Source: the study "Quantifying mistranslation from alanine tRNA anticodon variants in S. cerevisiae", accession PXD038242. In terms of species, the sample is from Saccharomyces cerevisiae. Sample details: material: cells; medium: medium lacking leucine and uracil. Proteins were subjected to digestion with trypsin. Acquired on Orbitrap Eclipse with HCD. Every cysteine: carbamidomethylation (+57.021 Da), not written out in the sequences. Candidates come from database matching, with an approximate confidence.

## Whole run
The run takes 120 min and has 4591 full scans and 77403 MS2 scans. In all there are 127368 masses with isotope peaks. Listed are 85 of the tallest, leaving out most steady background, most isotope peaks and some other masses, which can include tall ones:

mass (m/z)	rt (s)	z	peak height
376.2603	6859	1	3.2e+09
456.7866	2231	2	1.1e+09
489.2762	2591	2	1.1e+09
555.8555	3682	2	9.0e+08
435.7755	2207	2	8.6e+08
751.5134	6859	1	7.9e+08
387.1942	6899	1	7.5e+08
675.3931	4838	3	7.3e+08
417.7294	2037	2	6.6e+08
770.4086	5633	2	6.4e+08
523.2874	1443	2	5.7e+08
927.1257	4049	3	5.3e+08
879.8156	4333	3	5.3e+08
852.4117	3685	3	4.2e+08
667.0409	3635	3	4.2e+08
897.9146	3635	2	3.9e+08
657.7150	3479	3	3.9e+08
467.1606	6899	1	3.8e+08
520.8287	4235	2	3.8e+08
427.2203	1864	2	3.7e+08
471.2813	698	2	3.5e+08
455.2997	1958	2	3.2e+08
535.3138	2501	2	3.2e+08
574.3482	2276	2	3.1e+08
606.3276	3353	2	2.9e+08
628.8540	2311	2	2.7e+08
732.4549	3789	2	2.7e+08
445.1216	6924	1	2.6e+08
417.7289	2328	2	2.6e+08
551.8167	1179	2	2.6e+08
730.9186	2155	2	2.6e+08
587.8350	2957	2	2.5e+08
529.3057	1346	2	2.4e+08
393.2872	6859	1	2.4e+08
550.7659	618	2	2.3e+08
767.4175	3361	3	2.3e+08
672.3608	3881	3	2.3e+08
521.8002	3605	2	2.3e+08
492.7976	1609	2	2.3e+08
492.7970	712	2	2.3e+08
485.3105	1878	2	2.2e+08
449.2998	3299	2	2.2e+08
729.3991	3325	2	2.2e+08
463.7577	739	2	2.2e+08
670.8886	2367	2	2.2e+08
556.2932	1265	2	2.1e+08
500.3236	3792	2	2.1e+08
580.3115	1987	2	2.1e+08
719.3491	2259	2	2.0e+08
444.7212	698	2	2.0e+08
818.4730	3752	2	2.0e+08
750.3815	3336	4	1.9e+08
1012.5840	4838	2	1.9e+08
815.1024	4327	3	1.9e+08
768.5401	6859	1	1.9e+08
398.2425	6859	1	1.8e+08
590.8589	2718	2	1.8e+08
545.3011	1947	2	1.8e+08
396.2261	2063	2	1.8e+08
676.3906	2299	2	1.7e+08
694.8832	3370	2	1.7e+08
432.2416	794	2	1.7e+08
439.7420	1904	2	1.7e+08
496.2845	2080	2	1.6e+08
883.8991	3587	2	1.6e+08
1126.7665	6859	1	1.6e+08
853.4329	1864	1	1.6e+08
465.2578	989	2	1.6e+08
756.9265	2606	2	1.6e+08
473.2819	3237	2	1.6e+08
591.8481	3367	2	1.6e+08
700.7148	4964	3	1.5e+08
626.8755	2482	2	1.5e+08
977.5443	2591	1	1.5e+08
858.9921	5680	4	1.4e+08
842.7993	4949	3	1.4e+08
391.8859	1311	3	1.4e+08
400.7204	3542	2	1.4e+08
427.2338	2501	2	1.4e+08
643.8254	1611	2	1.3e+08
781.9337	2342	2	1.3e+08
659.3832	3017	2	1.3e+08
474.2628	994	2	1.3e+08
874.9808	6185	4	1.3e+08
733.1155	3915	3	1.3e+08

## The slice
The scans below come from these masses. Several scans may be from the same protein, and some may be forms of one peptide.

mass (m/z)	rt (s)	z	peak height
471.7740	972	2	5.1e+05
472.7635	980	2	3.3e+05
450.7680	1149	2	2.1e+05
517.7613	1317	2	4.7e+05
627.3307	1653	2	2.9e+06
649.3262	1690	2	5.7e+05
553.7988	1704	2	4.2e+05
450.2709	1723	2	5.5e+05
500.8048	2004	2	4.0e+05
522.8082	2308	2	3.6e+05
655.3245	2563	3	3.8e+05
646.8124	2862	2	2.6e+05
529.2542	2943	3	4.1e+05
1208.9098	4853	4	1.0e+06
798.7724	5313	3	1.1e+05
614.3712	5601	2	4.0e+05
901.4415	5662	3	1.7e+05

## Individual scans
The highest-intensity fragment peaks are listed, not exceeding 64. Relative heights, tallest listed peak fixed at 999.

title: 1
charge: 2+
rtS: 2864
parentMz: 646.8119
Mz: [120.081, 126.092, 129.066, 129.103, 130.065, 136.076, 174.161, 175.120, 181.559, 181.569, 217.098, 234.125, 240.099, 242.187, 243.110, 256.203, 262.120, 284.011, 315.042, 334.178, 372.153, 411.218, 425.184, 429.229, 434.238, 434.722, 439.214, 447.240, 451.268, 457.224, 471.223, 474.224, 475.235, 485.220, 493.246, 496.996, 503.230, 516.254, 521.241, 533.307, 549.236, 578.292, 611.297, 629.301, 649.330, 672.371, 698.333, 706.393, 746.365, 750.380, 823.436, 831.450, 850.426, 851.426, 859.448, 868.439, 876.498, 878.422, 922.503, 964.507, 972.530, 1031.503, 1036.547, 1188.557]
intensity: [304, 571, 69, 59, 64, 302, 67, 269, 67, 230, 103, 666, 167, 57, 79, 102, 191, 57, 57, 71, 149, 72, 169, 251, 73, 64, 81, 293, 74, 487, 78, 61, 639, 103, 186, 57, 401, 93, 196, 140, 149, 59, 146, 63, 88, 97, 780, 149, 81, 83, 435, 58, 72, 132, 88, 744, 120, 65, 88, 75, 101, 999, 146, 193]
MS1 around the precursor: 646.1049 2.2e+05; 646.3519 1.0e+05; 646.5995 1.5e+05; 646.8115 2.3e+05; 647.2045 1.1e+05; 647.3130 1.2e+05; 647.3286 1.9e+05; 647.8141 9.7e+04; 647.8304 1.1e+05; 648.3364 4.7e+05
Match: NFYK(+42.01)SCYLR
ID confidence: firm, 99%
Could also be: none in contention
Assignments: 175.120 y1, 451.268 y3, 611.297 y4, 698.333 y5, 868.439 y6, 434.722 y6 2+, 1031.503 y7, 516.254 y7 2+, 262.120 b2, 425.184 b3, 434.238 y3-NH3, 850.426 y6-H2O, 234.125 a2, 334.178 internal YK(+42.01), 120.081 immonium F, 126.092 immonium K(ac)-NH3, 136.076 immonium Y

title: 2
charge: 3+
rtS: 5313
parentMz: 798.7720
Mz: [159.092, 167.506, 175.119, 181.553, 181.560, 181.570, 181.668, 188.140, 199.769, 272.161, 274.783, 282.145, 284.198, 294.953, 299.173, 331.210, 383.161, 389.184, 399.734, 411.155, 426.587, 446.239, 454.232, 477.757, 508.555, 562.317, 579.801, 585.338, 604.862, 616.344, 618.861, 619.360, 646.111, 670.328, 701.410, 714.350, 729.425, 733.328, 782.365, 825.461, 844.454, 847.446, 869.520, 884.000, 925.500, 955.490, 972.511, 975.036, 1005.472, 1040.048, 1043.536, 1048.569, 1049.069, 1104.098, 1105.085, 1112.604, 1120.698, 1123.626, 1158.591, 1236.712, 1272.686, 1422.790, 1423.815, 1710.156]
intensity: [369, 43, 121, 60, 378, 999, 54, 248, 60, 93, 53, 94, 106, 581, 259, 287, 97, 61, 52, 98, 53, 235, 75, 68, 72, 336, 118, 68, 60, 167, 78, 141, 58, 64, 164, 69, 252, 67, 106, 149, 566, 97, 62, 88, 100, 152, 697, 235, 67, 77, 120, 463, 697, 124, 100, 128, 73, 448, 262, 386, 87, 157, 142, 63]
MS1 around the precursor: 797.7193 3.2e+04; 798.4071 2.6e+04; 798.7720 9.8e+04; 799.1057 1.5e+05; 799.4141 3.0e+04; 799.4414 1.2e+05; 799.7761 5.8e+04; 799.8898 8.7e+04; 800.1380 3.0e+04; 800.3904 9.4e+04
Match: K(+42.01)QFVRPPLDLWQDLK(+42.01)DGVR
ID confidence: good, 90%
Could also be: none in contention
Assignments: 175.119 y1, 331.210 y3, 616.344 y5, 729.425 y6, 844.454 y7, 972.511 y8, 1158.591 y9, 579.801 y9 2+, 847.446 y14 2+, 925.500 y15 2+, 1048.569 y17 2+, 1112.604 y18 2+, 299.173 b2, 446.239 b3, 701.410 b5, 399.734 b6 2+, 1123.626 b9, 562.317 b9 2+, 1236.712 b10, 618.861 b10 2+, 1422.790 b11, 975.036 b15 2+, 955.490 y8-NH3, 477.757 y8-H2O 2+, 1040.048 y17-NH3 2+, 282.145 b2-NH3, 284.198 internal LK(+42.01), 159.092 immonium W, 1049.069 y17 2+ M+1

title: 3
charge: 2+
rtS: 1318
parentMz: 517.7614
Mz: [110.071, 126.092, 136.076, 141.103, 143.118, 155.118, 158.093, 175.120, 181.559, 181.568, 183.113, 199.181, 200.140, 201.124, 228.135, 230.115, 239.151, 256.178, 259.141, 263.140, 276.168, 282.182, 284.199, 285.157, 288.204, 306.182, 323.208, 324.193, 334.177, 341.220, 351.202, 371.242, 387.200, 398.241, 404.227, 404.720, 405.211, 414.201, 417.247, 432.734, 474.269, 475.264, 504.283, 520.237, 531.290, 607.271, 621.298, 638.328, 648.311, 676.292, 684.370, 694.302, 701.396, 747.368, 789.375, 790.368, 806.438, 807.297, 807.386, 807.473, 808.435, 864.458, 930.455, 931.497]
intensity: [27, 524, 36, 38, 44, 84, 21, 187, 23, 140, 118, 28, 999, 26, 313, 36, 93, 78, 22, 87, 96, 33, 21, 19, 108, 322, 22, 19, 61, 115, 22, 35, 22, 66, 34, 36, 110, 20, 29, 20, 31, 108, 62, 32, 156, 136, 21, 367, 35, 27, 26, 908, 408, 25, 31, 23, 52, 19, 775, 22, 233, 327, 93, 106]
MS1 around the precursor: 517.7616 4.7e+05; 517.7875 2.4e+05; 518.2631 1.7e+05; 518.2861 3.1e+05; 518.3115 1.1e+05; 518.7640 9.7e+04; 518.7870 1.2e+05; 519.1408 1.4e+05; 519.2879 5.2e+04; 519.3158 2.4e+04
Match: NLISSDETR
ID confidence: firm, 99%
Could also be: none in contention
Assignments: 175.120 y1, 276.168 y2, 405.211 y3, 520.237 y4, 607.271 y5, 694.302 y6, 807.386 y7, 228.135 b2, 341.220 b3, 158.093 y1-NH3, 259.141 y2-NH3, 387.200 y3-H2O, 676.292 y6-H2O, 789.375 y7-H2O, 790.368 y7-NH3, 323.208 b3-H2O, 324.193 b3-NH3, 200.140 a2, 183.113 internal IS-H2O, 201.124 internal IS

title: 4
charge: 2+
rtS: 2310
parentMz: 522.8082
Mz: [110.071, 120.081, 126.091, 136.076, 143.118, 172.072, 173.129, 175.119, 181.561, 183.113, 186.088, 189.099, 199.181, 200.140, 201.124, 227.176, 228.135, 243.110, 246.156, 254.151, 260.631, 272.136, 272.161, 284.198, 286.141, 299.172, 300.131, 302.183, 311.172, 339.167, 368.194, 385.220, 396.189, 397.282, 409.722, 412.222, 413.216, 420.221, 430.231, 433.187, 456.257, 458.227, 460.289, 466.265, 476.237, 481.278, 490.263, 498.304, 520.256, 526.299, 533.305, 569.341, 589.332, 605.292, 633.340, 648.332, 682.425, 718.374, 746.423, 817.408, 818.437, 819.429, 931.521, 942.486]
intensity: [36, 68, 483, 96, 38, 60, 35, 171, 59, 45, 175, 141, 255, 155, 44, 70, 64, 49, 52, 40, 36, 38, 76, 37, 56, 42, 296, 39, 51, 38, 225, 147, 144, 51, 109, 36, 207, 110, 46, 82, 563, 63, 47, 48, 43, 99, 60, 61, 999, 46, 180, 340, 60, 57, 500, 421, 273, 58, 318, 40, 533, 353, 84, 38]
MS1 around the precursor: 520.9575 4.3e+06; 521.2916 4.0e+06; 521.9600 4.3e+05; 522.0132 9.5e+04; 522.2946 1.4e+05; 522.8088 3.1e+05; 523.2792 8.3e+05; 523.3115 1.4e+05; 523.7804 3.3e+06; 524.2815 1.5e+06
Match: LLK(+42.01)DLSSAR
ID confidence: firm, 99%
Could also be: none in contention
Assignments: 175.119 y1, 246.156 y2, 420.221 y4, 533.305 y5, 648.332 y6, 818.437 y7, 409.722 y7 2+, 931.521 y8, 466.265 y8 2+, 227.176 b2, 397.282 b3, 199.181 a2, 126.091 immonium K(ac)-NH3, 143.118 immonium K(ac)

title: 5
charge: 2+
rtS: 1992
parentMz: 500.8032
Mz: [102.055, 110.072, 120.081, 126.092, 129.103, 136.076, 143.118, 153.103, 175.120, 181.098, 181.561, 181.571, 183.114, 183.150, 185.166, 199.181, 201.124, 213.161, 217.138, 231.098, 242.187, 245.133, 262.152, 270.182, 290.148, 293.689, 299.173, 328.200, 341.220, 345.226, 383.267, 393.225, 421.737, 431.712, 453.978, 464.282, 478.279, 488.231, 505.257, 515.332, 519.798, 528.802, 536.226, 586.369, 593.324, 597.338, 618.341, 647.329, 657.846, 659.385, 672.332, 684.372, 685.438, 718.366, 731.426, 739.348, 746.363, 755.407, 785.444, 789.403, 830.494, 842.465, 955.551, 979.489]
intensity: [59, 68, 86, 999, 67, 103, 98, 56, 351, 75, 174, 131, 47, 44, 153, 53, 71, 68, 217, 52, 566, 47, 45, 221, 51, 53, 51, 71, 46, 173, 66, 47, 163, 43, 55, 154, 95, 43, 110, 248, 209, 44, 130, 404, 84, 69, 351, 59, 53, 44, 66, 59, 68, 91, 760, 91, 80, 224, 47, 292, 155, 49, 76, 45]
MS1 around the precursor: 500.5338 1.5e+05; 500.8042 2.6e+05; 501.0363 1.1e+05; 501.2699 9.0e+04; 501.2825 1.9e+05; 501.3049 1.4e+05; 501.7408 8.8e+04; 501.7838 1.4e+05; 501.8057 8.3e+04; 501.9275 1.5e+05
Match: K(+42.01)VIICK(+42.01)R
ID confidence: good, 90%
Could also be: none in contention
Assignments: 175.120 y1, 345.226 y2, 505.257 y3, 618.341 y4, 731.426 y5, 830.494 y6, 270.182 b2, 383.267 b3, 328.200 y2-NH3, 488.231 y3-NH3, 143.118 a1, 242.187 a2, 126.092 immonium K(ac)-NH3

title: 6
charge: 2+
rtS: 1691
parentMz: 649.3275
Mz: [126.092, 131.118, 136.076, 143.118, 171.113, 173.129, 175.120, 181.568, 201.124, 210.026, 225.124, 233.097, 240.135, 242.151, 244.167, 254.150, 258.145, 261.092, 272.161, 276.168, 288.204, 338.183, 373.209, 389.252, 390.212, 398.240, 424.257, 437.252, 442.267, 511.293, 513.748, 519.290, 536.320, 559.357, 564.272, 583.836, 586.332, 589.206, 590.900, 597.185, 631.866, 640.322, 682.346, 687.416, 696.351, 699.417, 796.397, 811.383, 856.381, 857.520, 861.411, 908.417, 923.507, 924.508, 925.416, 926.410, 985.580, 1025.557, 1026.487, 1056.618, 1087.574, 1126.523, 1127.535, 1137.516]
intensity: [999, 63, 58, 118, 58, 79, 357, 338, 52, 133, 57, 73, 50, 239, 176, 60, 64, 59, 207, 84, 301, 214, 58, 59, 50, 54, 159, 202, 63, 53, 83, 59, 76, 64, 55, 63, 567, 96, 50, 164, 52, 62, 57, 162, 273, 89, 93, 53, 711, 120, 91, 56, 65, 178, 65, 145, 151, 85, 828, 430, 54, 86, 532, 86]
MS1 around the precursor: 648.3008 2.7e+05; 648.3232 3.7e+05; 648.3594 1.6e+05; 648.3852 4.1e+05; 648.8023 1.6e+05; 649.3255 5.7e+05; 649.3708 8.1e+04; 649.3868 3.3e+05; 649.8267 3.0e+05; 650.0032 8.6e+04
Match: K(+42.01)TK(+42.01)CCVVYR
ID confidence: good, 85%
Could also be: none in contention
Assignments: 175.120 y1, 338.183 y2, 437.252 y3, 536.320 y4, 696.351 y5, 856.381 y6, 1026.487 y7, 513.748 y7 2+, 1127.535 y8, 564.272 y8 2+, 272.161 b2, 442.267 b3, 519.290 y4-NH3, 254.150 b2-H2O, 424.257 b3-H2O, 143.118 a1, 244.167 a2, 640.322 prec-H2O 2+, 126.092 immonium K(ac)-NH3, 136.076 immonium Y

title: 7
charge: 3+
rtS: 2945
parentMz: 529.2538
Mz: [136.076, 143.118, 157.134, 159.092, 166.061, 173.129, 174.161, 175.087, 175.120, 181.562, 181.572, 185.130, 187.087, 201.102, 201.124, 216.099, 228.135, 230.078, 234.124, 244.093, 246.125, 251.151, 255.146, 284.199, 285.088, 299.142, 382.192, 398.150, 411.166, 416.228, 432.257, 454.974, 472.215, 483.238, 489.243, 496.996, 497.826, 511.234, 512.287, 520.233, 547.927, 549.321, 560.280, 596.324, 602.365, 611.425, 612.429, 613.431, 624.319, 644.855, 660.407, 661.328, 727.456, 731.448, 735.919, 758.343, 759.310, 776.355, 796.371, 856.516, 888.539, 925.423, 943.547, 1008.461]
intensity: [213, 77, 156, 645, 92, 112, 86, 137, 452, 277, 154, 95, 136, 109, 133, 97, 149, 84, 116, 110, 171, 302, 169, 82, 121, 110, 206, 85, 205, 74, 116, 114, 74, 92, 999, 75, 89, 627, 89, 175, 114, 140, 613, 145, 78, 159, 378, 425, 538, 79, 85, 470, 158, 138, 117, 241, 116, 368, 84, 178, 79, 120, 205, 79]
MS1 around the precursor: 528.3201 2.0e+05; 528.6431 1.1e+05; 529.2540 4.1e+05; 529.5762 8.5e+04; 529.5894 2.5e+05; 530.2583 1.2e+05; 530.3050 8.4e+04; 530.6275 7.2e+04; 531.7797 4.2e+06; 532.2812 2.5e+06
Match: IHMEIWDTAGQER
ID confidence: firm, 99%
Could also be: none in contention
Assignments: 175.120 y1, 489.243 y4, 560.280 y5, 661.328 y6, 776.355 y7, 251.151 b2, 382.192 b3, 511.234 b4, 624.319 b5, 925.423 b7, 472.215 y4-NH3, 758.343 y7-H2O, 1008.461 b8-H2O, 483.238 a4, 596.324 a5, 398.150 internal HME, 159.092 immonium W

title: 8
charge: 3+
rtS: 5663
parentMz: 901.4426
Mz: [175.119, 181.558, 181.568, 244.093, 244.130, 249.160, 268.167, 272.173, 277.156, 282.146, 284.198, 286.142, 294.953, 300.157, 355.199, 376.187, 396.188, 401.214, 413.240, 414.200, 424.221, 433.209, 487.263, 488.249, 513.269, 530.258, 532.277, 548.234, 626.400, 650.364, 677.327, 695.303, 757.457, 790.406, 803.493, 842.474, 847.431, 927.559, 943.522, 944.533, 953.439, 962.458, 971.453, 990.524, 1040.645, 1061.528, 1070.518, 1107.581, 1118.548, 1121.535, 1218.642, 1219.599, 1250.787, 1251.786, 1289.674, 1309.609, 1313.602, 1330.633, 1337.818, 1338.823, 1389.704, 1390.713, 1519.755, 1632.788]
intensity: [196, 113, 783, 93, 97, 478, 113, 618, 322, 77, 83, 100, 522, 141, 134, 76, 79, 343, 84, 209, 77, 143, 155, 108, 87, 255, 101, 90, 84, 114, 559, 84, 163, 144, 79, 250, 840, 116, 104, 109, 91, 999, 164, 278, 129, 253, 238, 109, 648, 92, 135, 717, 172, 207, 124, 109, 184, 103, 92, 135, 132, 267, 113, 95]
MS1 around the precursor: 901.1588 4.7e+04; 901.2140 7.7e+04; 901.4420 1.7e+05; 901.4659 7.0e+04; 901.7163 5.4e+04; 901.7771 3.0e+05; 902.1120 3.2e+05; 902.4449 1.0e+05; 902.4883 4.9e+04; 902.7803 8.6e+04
Match: YLFDFDK(+42.01)VNEK(+42.01)TGVDGLFEEPR
ID confidence: good, 90%
Could also be: none in contention
Assignments: 175.119 y1, 272.173 y2, 401.214 y3, 530.258 y4, 677.327 y5, 790.406 y6, 847.431 y7, 962.458 y8, 1061.528 y9, 1118.548 y10, 1219.599 y11, 1389.704 y12, 1632.788 y14, 277.156 b2, 424.221 b3, 971.453 b7, 1070.518 b8, 1313.602 b10, 953.439 b7-H2O, 249.160 a2, 244.093 internal NE, 282.146 internal EK(+42.01)-H2O, 286.142 internal DK(+42.01), 300.157 internal EK(+42.01), 376.187 internal LFD, 396.188 internal NEK(+42.01)-H2O, 414.200 internal NEK(+42.01), 433.209 internal FDK(+42.01), 513.269 internal K(+42.01)VNE, 532.277 internal FDK(+42.01)V, 548.234 internal DFDK(+42.01)

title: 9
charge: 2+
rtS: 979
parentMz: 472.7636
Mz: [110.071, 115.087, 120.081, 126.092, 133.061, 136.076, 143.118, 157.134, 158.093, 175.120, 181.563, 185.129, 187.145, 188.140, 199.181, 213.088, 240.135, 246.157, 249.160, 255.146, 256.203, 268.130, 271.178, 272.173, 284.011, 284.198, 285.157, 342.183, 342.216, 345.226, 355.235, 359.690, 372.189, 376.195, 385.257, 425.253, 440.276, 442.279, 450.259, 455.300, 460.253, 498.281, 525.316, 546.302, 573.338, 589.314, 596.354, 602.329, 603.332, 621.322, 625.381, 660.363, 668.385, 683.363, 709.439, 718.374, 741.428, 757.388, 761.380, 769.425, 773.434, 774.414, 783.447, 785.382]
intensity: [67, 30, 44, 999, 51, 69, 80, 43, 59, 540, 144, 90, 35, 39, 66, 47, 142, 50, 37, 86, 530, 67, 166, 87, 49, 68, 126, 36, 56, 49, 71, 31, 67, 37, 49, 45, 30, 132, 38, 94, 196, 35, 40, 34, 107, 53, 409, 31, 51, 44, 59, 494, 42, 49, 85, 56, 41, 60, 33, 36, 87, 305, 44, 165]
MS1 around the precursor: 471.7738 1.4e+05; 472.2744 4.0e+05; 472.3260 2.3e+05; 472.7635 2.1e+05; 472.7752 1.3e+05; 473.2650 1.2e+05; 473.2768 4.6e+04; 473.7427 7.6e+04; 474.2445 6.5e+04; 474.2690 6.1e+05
Match: K(+42.01)NSLSTPR
ID confidence: good, 95%
Could also be: none in contention
Assignments: 175.120 y1, 272.173 y2, 460.253 y4, 573.338 y5, 774.414 y7, 285.157 b2, 372.189 b3, 158.093 y1-NH3, 255.146 y2-NH3, 757.388 y7-NH3, 268.130 b2-NH3, 143.118 a1, 126.092 immonium K(ac)-NH3

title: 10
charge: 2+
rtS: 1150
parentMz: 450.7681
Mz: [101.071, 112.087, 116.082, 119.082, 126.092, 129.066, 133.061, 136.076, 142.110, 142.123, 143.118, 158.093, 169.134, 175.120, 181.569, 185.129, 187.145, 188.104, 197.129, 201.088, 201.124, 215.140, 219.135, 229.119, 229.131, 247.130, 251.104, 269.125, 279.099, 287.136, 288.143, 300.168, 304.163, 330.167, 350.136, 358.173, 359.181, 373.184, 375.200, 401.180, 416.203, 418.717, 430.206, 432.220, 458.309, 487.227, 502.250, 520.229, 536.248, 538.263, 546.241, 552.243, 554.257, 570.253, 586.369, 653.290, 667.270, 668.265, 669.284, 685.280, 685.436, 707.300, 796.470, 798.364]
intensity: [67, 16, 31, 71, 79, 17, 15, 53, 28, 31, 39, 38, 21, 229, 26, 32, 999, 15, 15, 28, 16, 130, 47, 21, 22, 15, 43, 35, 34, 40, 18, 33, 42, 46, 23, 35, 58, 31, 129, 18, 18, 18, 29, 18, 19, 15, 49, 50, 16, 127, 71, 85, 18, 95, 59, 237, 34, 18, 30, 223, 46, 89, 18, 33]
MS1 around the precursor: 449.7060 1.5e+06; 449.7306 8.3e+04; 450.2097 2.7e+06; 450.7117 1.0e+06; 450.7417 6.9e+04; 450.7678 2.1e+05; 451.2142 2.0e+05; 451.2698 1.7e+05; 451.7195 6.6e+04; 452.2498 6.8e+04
Match: NTVQK(+42.01)LR
ID confidence: fair, 70%
Could also be: none in contention
Assignments: 175.120 y1, 458.309 y3, 586.369 y4, 685.436 y5, 158.093 y1-NH3, 188.104 a2, 101.071 immonium Q, 112.087 immonium R-NH3, 126.092 immonium K(ac)-NH3, 143.118 immonium K(ac)

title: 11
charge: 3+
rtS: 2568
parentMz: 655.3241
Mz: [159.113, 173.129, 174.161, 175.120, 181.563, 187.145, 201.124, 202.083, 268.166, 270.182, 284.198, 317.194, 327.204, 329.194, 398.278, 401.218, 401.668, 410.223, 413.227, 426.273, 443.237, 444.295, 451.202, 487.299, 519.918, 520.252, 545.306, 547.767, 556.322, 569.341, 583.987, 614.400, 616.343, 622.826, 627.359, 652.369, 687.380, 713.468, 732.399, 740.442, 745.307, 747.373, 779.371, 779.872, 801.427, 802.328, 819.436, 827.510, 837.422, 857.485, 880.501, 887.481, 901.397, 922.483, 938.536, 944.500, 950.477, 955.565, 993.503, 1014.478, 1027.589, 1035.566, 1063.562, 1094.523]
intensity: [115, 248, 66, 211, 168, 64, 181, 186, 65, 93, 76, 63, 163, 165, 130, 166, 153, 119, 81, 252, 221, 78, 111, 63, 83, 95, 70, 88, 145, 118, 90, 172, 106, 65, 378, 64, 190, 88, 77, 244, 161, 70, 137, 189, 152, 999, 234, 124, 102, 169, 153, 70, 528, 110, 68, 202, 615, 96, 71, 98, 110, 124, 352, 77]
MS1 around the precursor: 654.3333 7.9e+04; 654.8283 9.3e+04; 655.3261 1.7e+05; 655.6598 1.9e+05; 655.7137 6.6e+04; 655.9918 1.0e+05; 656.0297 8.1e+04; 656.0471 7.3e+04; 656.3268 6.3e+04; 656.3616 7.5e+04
Match: RLEK(+42.01)YSMLVGGCDTHR
ID confidence: firm, 98%
Could also be: none in contention
Assignments: 175.120 y1, 413.227 y3, 745.307 y6, 802.328 y7, 401.668 y7 2+, 901.397 y8, 451.202 y8 2+, 1014.478 y9, 569.341 b4, 732.399 b5, 819.436 b6, 410.223 b6 2+, 950.477 b7, 1063.562 b8, 801.427 b6-H2O, 401.218 b6-H2O 2+, 922.483 a7, 1035.566 a8, 270.182 internal LVG, 327.204 internal LVGG

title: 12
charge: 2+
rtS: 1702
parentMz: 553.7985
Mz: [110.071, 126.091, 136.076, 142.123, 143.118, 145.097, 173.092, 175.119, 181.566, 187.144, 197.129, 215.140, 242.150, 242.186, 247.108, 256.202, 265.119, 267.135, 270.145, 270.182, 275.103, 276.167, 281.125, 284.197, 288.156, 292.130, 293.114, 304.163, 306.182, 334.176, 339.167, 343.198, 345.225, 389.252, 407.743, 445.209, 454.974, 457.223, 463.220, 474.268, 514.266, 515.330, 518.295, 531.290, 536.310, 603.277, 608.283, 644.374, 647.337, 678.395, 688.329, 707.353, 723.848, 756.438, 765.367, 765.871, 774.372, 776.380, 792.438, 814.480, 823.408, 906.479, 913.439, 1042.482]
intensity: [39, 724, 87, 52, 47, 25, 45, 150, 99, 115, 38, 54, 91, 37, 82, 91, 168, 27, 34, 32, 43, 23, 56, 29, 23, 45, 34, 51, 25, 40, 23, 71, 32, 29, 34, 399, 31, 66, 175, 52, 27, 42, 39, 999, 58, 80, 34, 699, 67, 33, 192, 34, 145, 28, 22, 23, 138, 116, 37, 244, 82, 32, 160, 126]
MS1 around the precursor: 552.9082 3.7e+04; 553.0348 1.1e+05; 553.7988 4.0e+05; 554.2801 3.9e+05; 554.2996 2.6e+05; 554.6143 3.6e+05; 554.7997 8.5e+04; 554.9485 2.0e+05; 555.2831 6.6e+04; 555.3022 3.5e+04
Match: EYK(+42.01)IGK(+42.01)ER
ID confidence: good, 90%
Could also be: none in contention
Assignments: 175.119 y1, 304.163 y2, 474.268 y3, 531.290 y4, 644.374 y5, 814.480 y6, 407.743 y6 2+, 293.114 b2, 463.220 b3, 514.266 y4-NH3, 275.103 b2-H2O, 445.209 b3-H2O, 265.119 a2, 256.202 internal K(+42.01)I-CO, 284.197 internal K(+42.01)I, 306.182 internal YK(+42.01)-CO, 334.176 internal YK(+42.01), 126.091 immonium K(ac)-NH3, 136.076 immonium Y, 143.118 immonium K(ac)

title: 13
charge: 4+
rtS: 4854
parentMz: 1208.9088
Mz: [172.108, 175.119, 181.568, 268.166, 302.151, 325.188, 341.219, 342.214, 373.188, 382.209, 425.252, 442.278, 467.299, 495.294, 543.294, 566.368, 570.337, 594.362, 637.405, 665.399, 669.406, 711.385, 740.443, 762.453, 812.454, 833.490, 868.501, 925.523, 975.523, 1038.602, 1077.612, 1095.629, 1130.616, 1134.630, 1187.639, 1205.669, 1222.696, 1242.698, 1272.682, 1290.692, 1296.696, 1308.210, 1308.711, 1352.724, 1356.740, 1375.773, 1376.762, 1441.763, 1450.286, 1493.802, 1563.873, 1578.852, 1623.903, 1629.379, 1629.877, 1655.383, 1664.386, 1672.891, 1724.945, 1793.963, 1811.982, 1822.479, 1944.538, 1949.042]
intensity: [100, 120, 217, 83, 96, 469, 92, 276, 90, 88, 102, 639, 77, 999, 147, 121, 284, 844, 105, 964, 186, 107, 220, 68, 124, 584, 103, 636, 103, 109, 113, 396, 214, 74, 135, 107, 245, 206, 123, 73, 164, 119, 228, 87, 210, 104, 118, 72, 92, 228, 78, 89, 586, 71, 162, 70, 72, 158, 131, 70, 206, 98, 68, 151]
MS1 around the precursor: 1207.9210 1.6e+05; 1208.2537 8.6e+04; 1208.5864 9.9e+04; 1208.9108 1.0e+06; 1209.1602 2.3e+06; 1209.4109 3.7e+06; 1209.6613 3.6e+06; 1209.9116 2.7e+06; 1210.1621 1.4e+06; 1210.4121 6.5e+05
Match: not identified

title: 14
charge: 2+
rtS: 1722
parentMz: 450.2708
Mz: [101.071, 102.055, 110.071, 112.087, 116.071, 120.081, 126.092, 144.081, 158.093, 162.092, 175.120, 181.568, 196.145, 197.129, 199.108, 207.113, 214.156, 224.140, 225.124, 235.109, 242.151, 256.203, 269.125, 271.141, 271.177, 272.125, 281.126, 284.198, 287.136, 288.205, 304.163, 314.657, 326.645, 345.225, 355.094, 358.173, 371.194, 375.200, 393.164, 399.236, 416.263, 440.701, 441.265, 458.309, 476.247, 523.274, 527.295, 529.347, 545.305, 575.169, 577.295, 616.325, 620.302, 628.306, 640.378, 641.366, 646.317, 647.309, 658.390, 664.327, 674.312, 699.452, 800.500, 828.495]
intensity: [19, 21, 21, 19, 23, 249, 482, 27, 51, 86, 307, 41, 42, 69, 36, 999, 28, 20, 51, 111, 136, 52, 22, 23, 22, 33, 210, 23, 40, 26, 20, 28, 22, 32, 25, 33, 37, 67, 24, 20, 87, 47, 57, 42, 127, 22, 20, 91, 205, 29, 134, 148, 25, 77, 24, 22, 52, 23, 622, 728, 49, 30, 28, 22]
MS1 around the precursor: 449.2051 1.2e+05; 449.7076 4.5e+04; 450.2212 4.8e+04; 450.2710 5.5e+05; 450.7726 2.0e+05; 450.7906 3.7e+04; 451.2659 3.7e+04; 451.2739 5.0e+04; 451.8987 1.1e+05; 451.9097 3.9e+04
Match: QLEALK(+42.01)R
ID confidence: good, 85%
Could also be: none in contention
Assignments: 175.120 y1, 345.225 y2, 458.309 y3, 529.347 y4, 658.390 y5, 242.151 b2, 371.194 b3, 158.093 y1-NH3, 640.378 y5-H2O, 641.366 y5-NH3, 224.140 b2-H2O, 225.124 b2-NH3, 101.071 a1, 214.156 a2, 441.265 prec-H2O 2+, 102.055 immonium E, 112.087 immonium R-NH3, 126.092 immonium K(ac)-NH3

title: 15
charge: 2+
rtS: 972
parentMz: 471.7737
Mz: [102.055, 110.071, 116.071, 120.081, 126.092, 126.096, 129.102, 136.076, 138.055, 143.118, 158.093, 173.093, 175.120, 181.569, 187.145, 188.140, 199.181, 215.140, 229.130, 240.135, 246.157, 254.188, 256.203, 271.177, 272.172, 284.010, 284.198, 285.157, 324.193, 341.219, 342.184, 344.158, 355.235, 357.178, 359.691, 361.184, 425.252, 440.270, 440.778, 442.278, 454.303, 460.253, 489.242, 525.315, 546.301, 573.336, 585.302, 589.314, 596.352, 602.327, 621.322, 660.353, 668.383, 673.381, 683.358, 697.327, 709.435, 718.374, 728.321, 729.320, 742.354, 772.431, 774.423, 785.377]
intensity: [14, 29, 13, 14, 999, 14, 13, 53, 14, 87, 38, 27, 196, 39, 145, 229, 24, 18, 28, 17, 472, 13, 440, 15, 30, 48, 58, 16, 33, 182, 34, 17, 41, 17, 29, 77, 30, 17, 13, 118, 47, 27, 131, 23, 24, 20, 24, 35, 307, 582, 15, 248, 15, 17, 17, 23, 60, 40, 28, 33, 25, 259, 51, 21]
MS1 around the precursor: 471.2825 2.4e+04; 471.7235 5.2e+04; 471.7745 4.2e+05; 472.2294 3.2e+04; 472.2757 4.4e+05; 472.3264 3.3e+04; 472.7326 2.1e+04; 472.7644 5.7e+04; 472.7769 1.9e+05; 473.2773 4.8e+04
Match: K(+42.01)K(+42.01)LQDAR
ID confidence: good, 90%
Could also be: none in contention
Assignments: 175.120 y1, 246.157 y2, 361.184 y3, 489.242 y4, 602.327 y5, 772.431 y6, 341.219 b2, 454.303 b3, 158.093 y1-NH3, 229.130 y2-NH3, 344.158 y3-NH3, 585.302 y5-NH3, 324.193 b2-NH3, 143.118 a1, 357.178 internal LQD, 126.092 immonium K(ac)-NH3

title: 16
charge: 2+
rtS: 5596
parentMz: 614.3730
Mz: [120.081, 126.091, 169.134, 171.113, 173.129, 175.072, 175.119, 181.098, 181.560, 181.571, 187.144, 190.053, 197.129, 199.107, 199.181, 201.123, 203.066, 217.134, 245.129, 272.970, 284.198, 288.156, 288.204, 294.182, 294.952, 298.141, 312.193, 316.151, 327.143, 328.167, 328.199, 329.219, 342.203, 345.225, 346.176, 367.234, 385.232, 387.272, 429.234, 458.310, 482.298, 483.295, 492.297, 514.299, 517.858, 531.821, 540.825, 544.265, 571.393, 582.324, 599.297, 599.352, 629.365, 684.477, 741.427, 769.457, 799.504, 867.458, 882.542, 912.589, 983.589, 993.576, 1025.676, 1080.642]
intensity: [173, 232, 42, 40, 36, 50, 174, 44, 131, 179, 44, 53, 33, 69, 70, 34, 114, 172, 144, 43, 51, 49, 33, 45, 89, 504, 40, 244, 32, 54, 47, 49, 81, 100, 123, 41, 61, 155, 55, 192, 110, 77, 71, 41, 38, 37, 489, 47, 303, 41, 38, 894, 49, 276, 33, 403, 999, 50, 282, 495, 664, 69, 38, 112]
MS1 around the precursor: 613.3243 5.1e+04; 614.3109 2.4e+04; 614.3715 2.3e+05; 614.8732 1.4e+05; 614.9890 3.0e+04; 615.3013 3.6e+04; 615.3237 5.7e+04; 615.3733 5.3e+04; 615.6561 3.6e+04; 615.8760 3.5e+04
Match: DSLIDIILK(+42.01)R
ID confidence: firm, 99%
Could also be: none in contention
Assignments: 175.119 y1, 345.225 y2, 458.310 y3, 571.393 y4, 684.477 y5, 799.504 y6, 912.589 y7, 1025.676 y8, 203.066 b2, 316.151 b3, 429.234 b4, 544.265 b5, 328.199 y2-NH3, 298.141 b3-H2O, 175.072 a2, 288.156 a3, 342.203 internal LID, 126.091 immonium K(ac)-NH3

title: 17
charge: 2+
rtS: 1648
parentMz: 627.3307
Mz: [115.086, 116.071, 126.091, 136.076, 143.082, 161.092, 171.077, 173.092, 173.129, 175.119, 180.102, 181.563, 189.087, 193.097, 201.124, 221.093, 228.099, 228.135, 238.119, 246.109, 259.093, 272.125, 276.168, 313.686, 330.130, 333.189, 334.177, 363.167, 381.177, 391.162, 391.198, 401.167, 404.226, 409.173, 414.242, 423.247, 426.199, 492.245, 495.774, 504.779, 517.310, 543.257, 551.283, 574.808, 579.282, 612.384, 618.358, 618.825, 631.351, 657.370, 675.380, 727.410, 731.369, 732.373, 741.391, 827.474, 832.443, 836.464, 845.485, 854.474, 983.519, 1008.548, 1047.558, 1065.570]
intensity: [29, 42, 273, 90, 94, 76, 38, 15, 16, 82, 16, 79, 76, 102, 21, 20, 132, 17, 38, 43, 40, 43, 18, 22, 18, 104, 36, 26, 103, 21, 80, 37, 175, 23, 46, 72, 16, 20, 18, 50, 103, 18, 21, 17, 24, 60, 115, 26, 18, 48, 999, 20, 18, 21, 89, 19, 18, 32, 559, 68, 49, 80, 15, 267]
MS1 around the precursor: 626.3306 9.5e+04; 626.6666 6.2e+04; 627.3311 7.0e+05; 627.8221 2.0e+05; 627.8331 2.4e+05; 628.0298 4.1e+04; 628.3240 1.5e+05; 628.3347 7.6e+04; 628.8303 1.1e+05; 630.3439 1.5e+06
Match: STGYK(+42.01)GTIAGTR
ID confidence: firm, 99%
Could also be: none in contention
Assignments: 175.119 y1, 276.168 y2, 333.189 y3, 404.226 y4, 517.310 y5, 618.358 y6, 675.380 y7, 845.485 y8, 423.247 y8 2+, 1008.548 y9, 504.779 y9 2+, 1065.570 y10, 189.087 b2, 246.109 b3, 409.173 b4, 579.282 b5, 657.370 y7-H2O, 827.474 y8-H2O, 414.242 y8-H2O 2+, 495.774 y9-H2O 2+, 1047.558 y10-H2O, 574.808 y11-H2O 2+, 171.077 b2-H2O, 228.099 b3-H2O, 391.162 b4-H2O, 161.092 a2, 381.177 a4, 551.283 a5, 193.097 internal GY-CO, 221.093 internal GY, 228.135 internal K(+42.01)G, 334.177 internal YK(+42.01), 391.198 internal GYK(+42.01), 492.245 internal TGYK(+42.01), 126.091 immonium K(ac)-NH3, 136.076 immonium Y

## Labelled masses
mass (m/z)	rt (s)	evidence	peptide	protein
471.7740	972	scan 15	K(+42.01)K(+42.01)LQDAR	HPR1
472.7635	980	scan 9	K(+42.01)NSLSTPR	HAL5
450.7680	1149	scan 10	NTVQK(+42.01)LR (uncertain)	TFC6, if the peptide is right
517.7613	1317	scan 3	NLISSDETR	HPR1
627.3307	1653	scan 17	STGYK(+42.01)GTIAGTR	BNA6
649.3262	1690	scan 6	K(+42.01)TK(+42.01)CCVVYR	HAL5
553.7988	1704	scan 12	EYK(+42.01)IGK(+42.01)ER	HPR1
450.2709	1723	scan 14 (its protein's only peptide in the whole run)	QLEALK(+42.01)R	CDD1 (rests on one peptide)
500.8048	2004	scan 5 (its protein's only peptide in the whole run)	K(+42.01)VIICK(+42.01)R	LDB7 (rests on one peptide)
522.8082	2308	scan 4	LLK(+42.01)DLSSAR	TFC6
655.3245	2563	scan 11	RLEK(+42.01)YSMLVGGCDTHR	BNA6
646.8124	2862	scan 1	NFYK(+42.01)SCYLR	HPR1
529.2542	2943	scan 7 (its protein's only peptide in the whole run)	IHMEIWDTAGQER	YPT10 (rests on one peptide)
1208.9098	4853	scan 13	not assigned	-
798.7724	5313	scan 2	K(+42.01)QFVRPPLDLWQDLK(+42.01)DGVR	ALG3
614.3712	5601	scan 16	DSLIDIILK(+42.01)R	HPR1
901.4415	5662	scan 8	YLFDFDK(+42.01)VNEK(+42.01)TGVDGLFEEPR	HPR1

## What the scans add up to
- Scans 1, 3, 8, 12, 15 and 16: 6 peptides of THO complex subunit HPR1 (HPR1, P17629). These scans cover residues 62-71, 411-428, 590-611 and 634-648 of its 752 residues.
- Scans 6 and 9: 2 peptides of Serine/threonine-protein kinase HAL5 (HAL5, P38970). These scans cover residues 231-238 and 839-847 of its 855 residues.
- Scans 11 and 17: 2 peptides of Nicotinate-nucleotide pyrophosphorylase [carboxylating] (BNA6, P43619). These scans cover residues 132-143 and 151-166 of its 295 residues.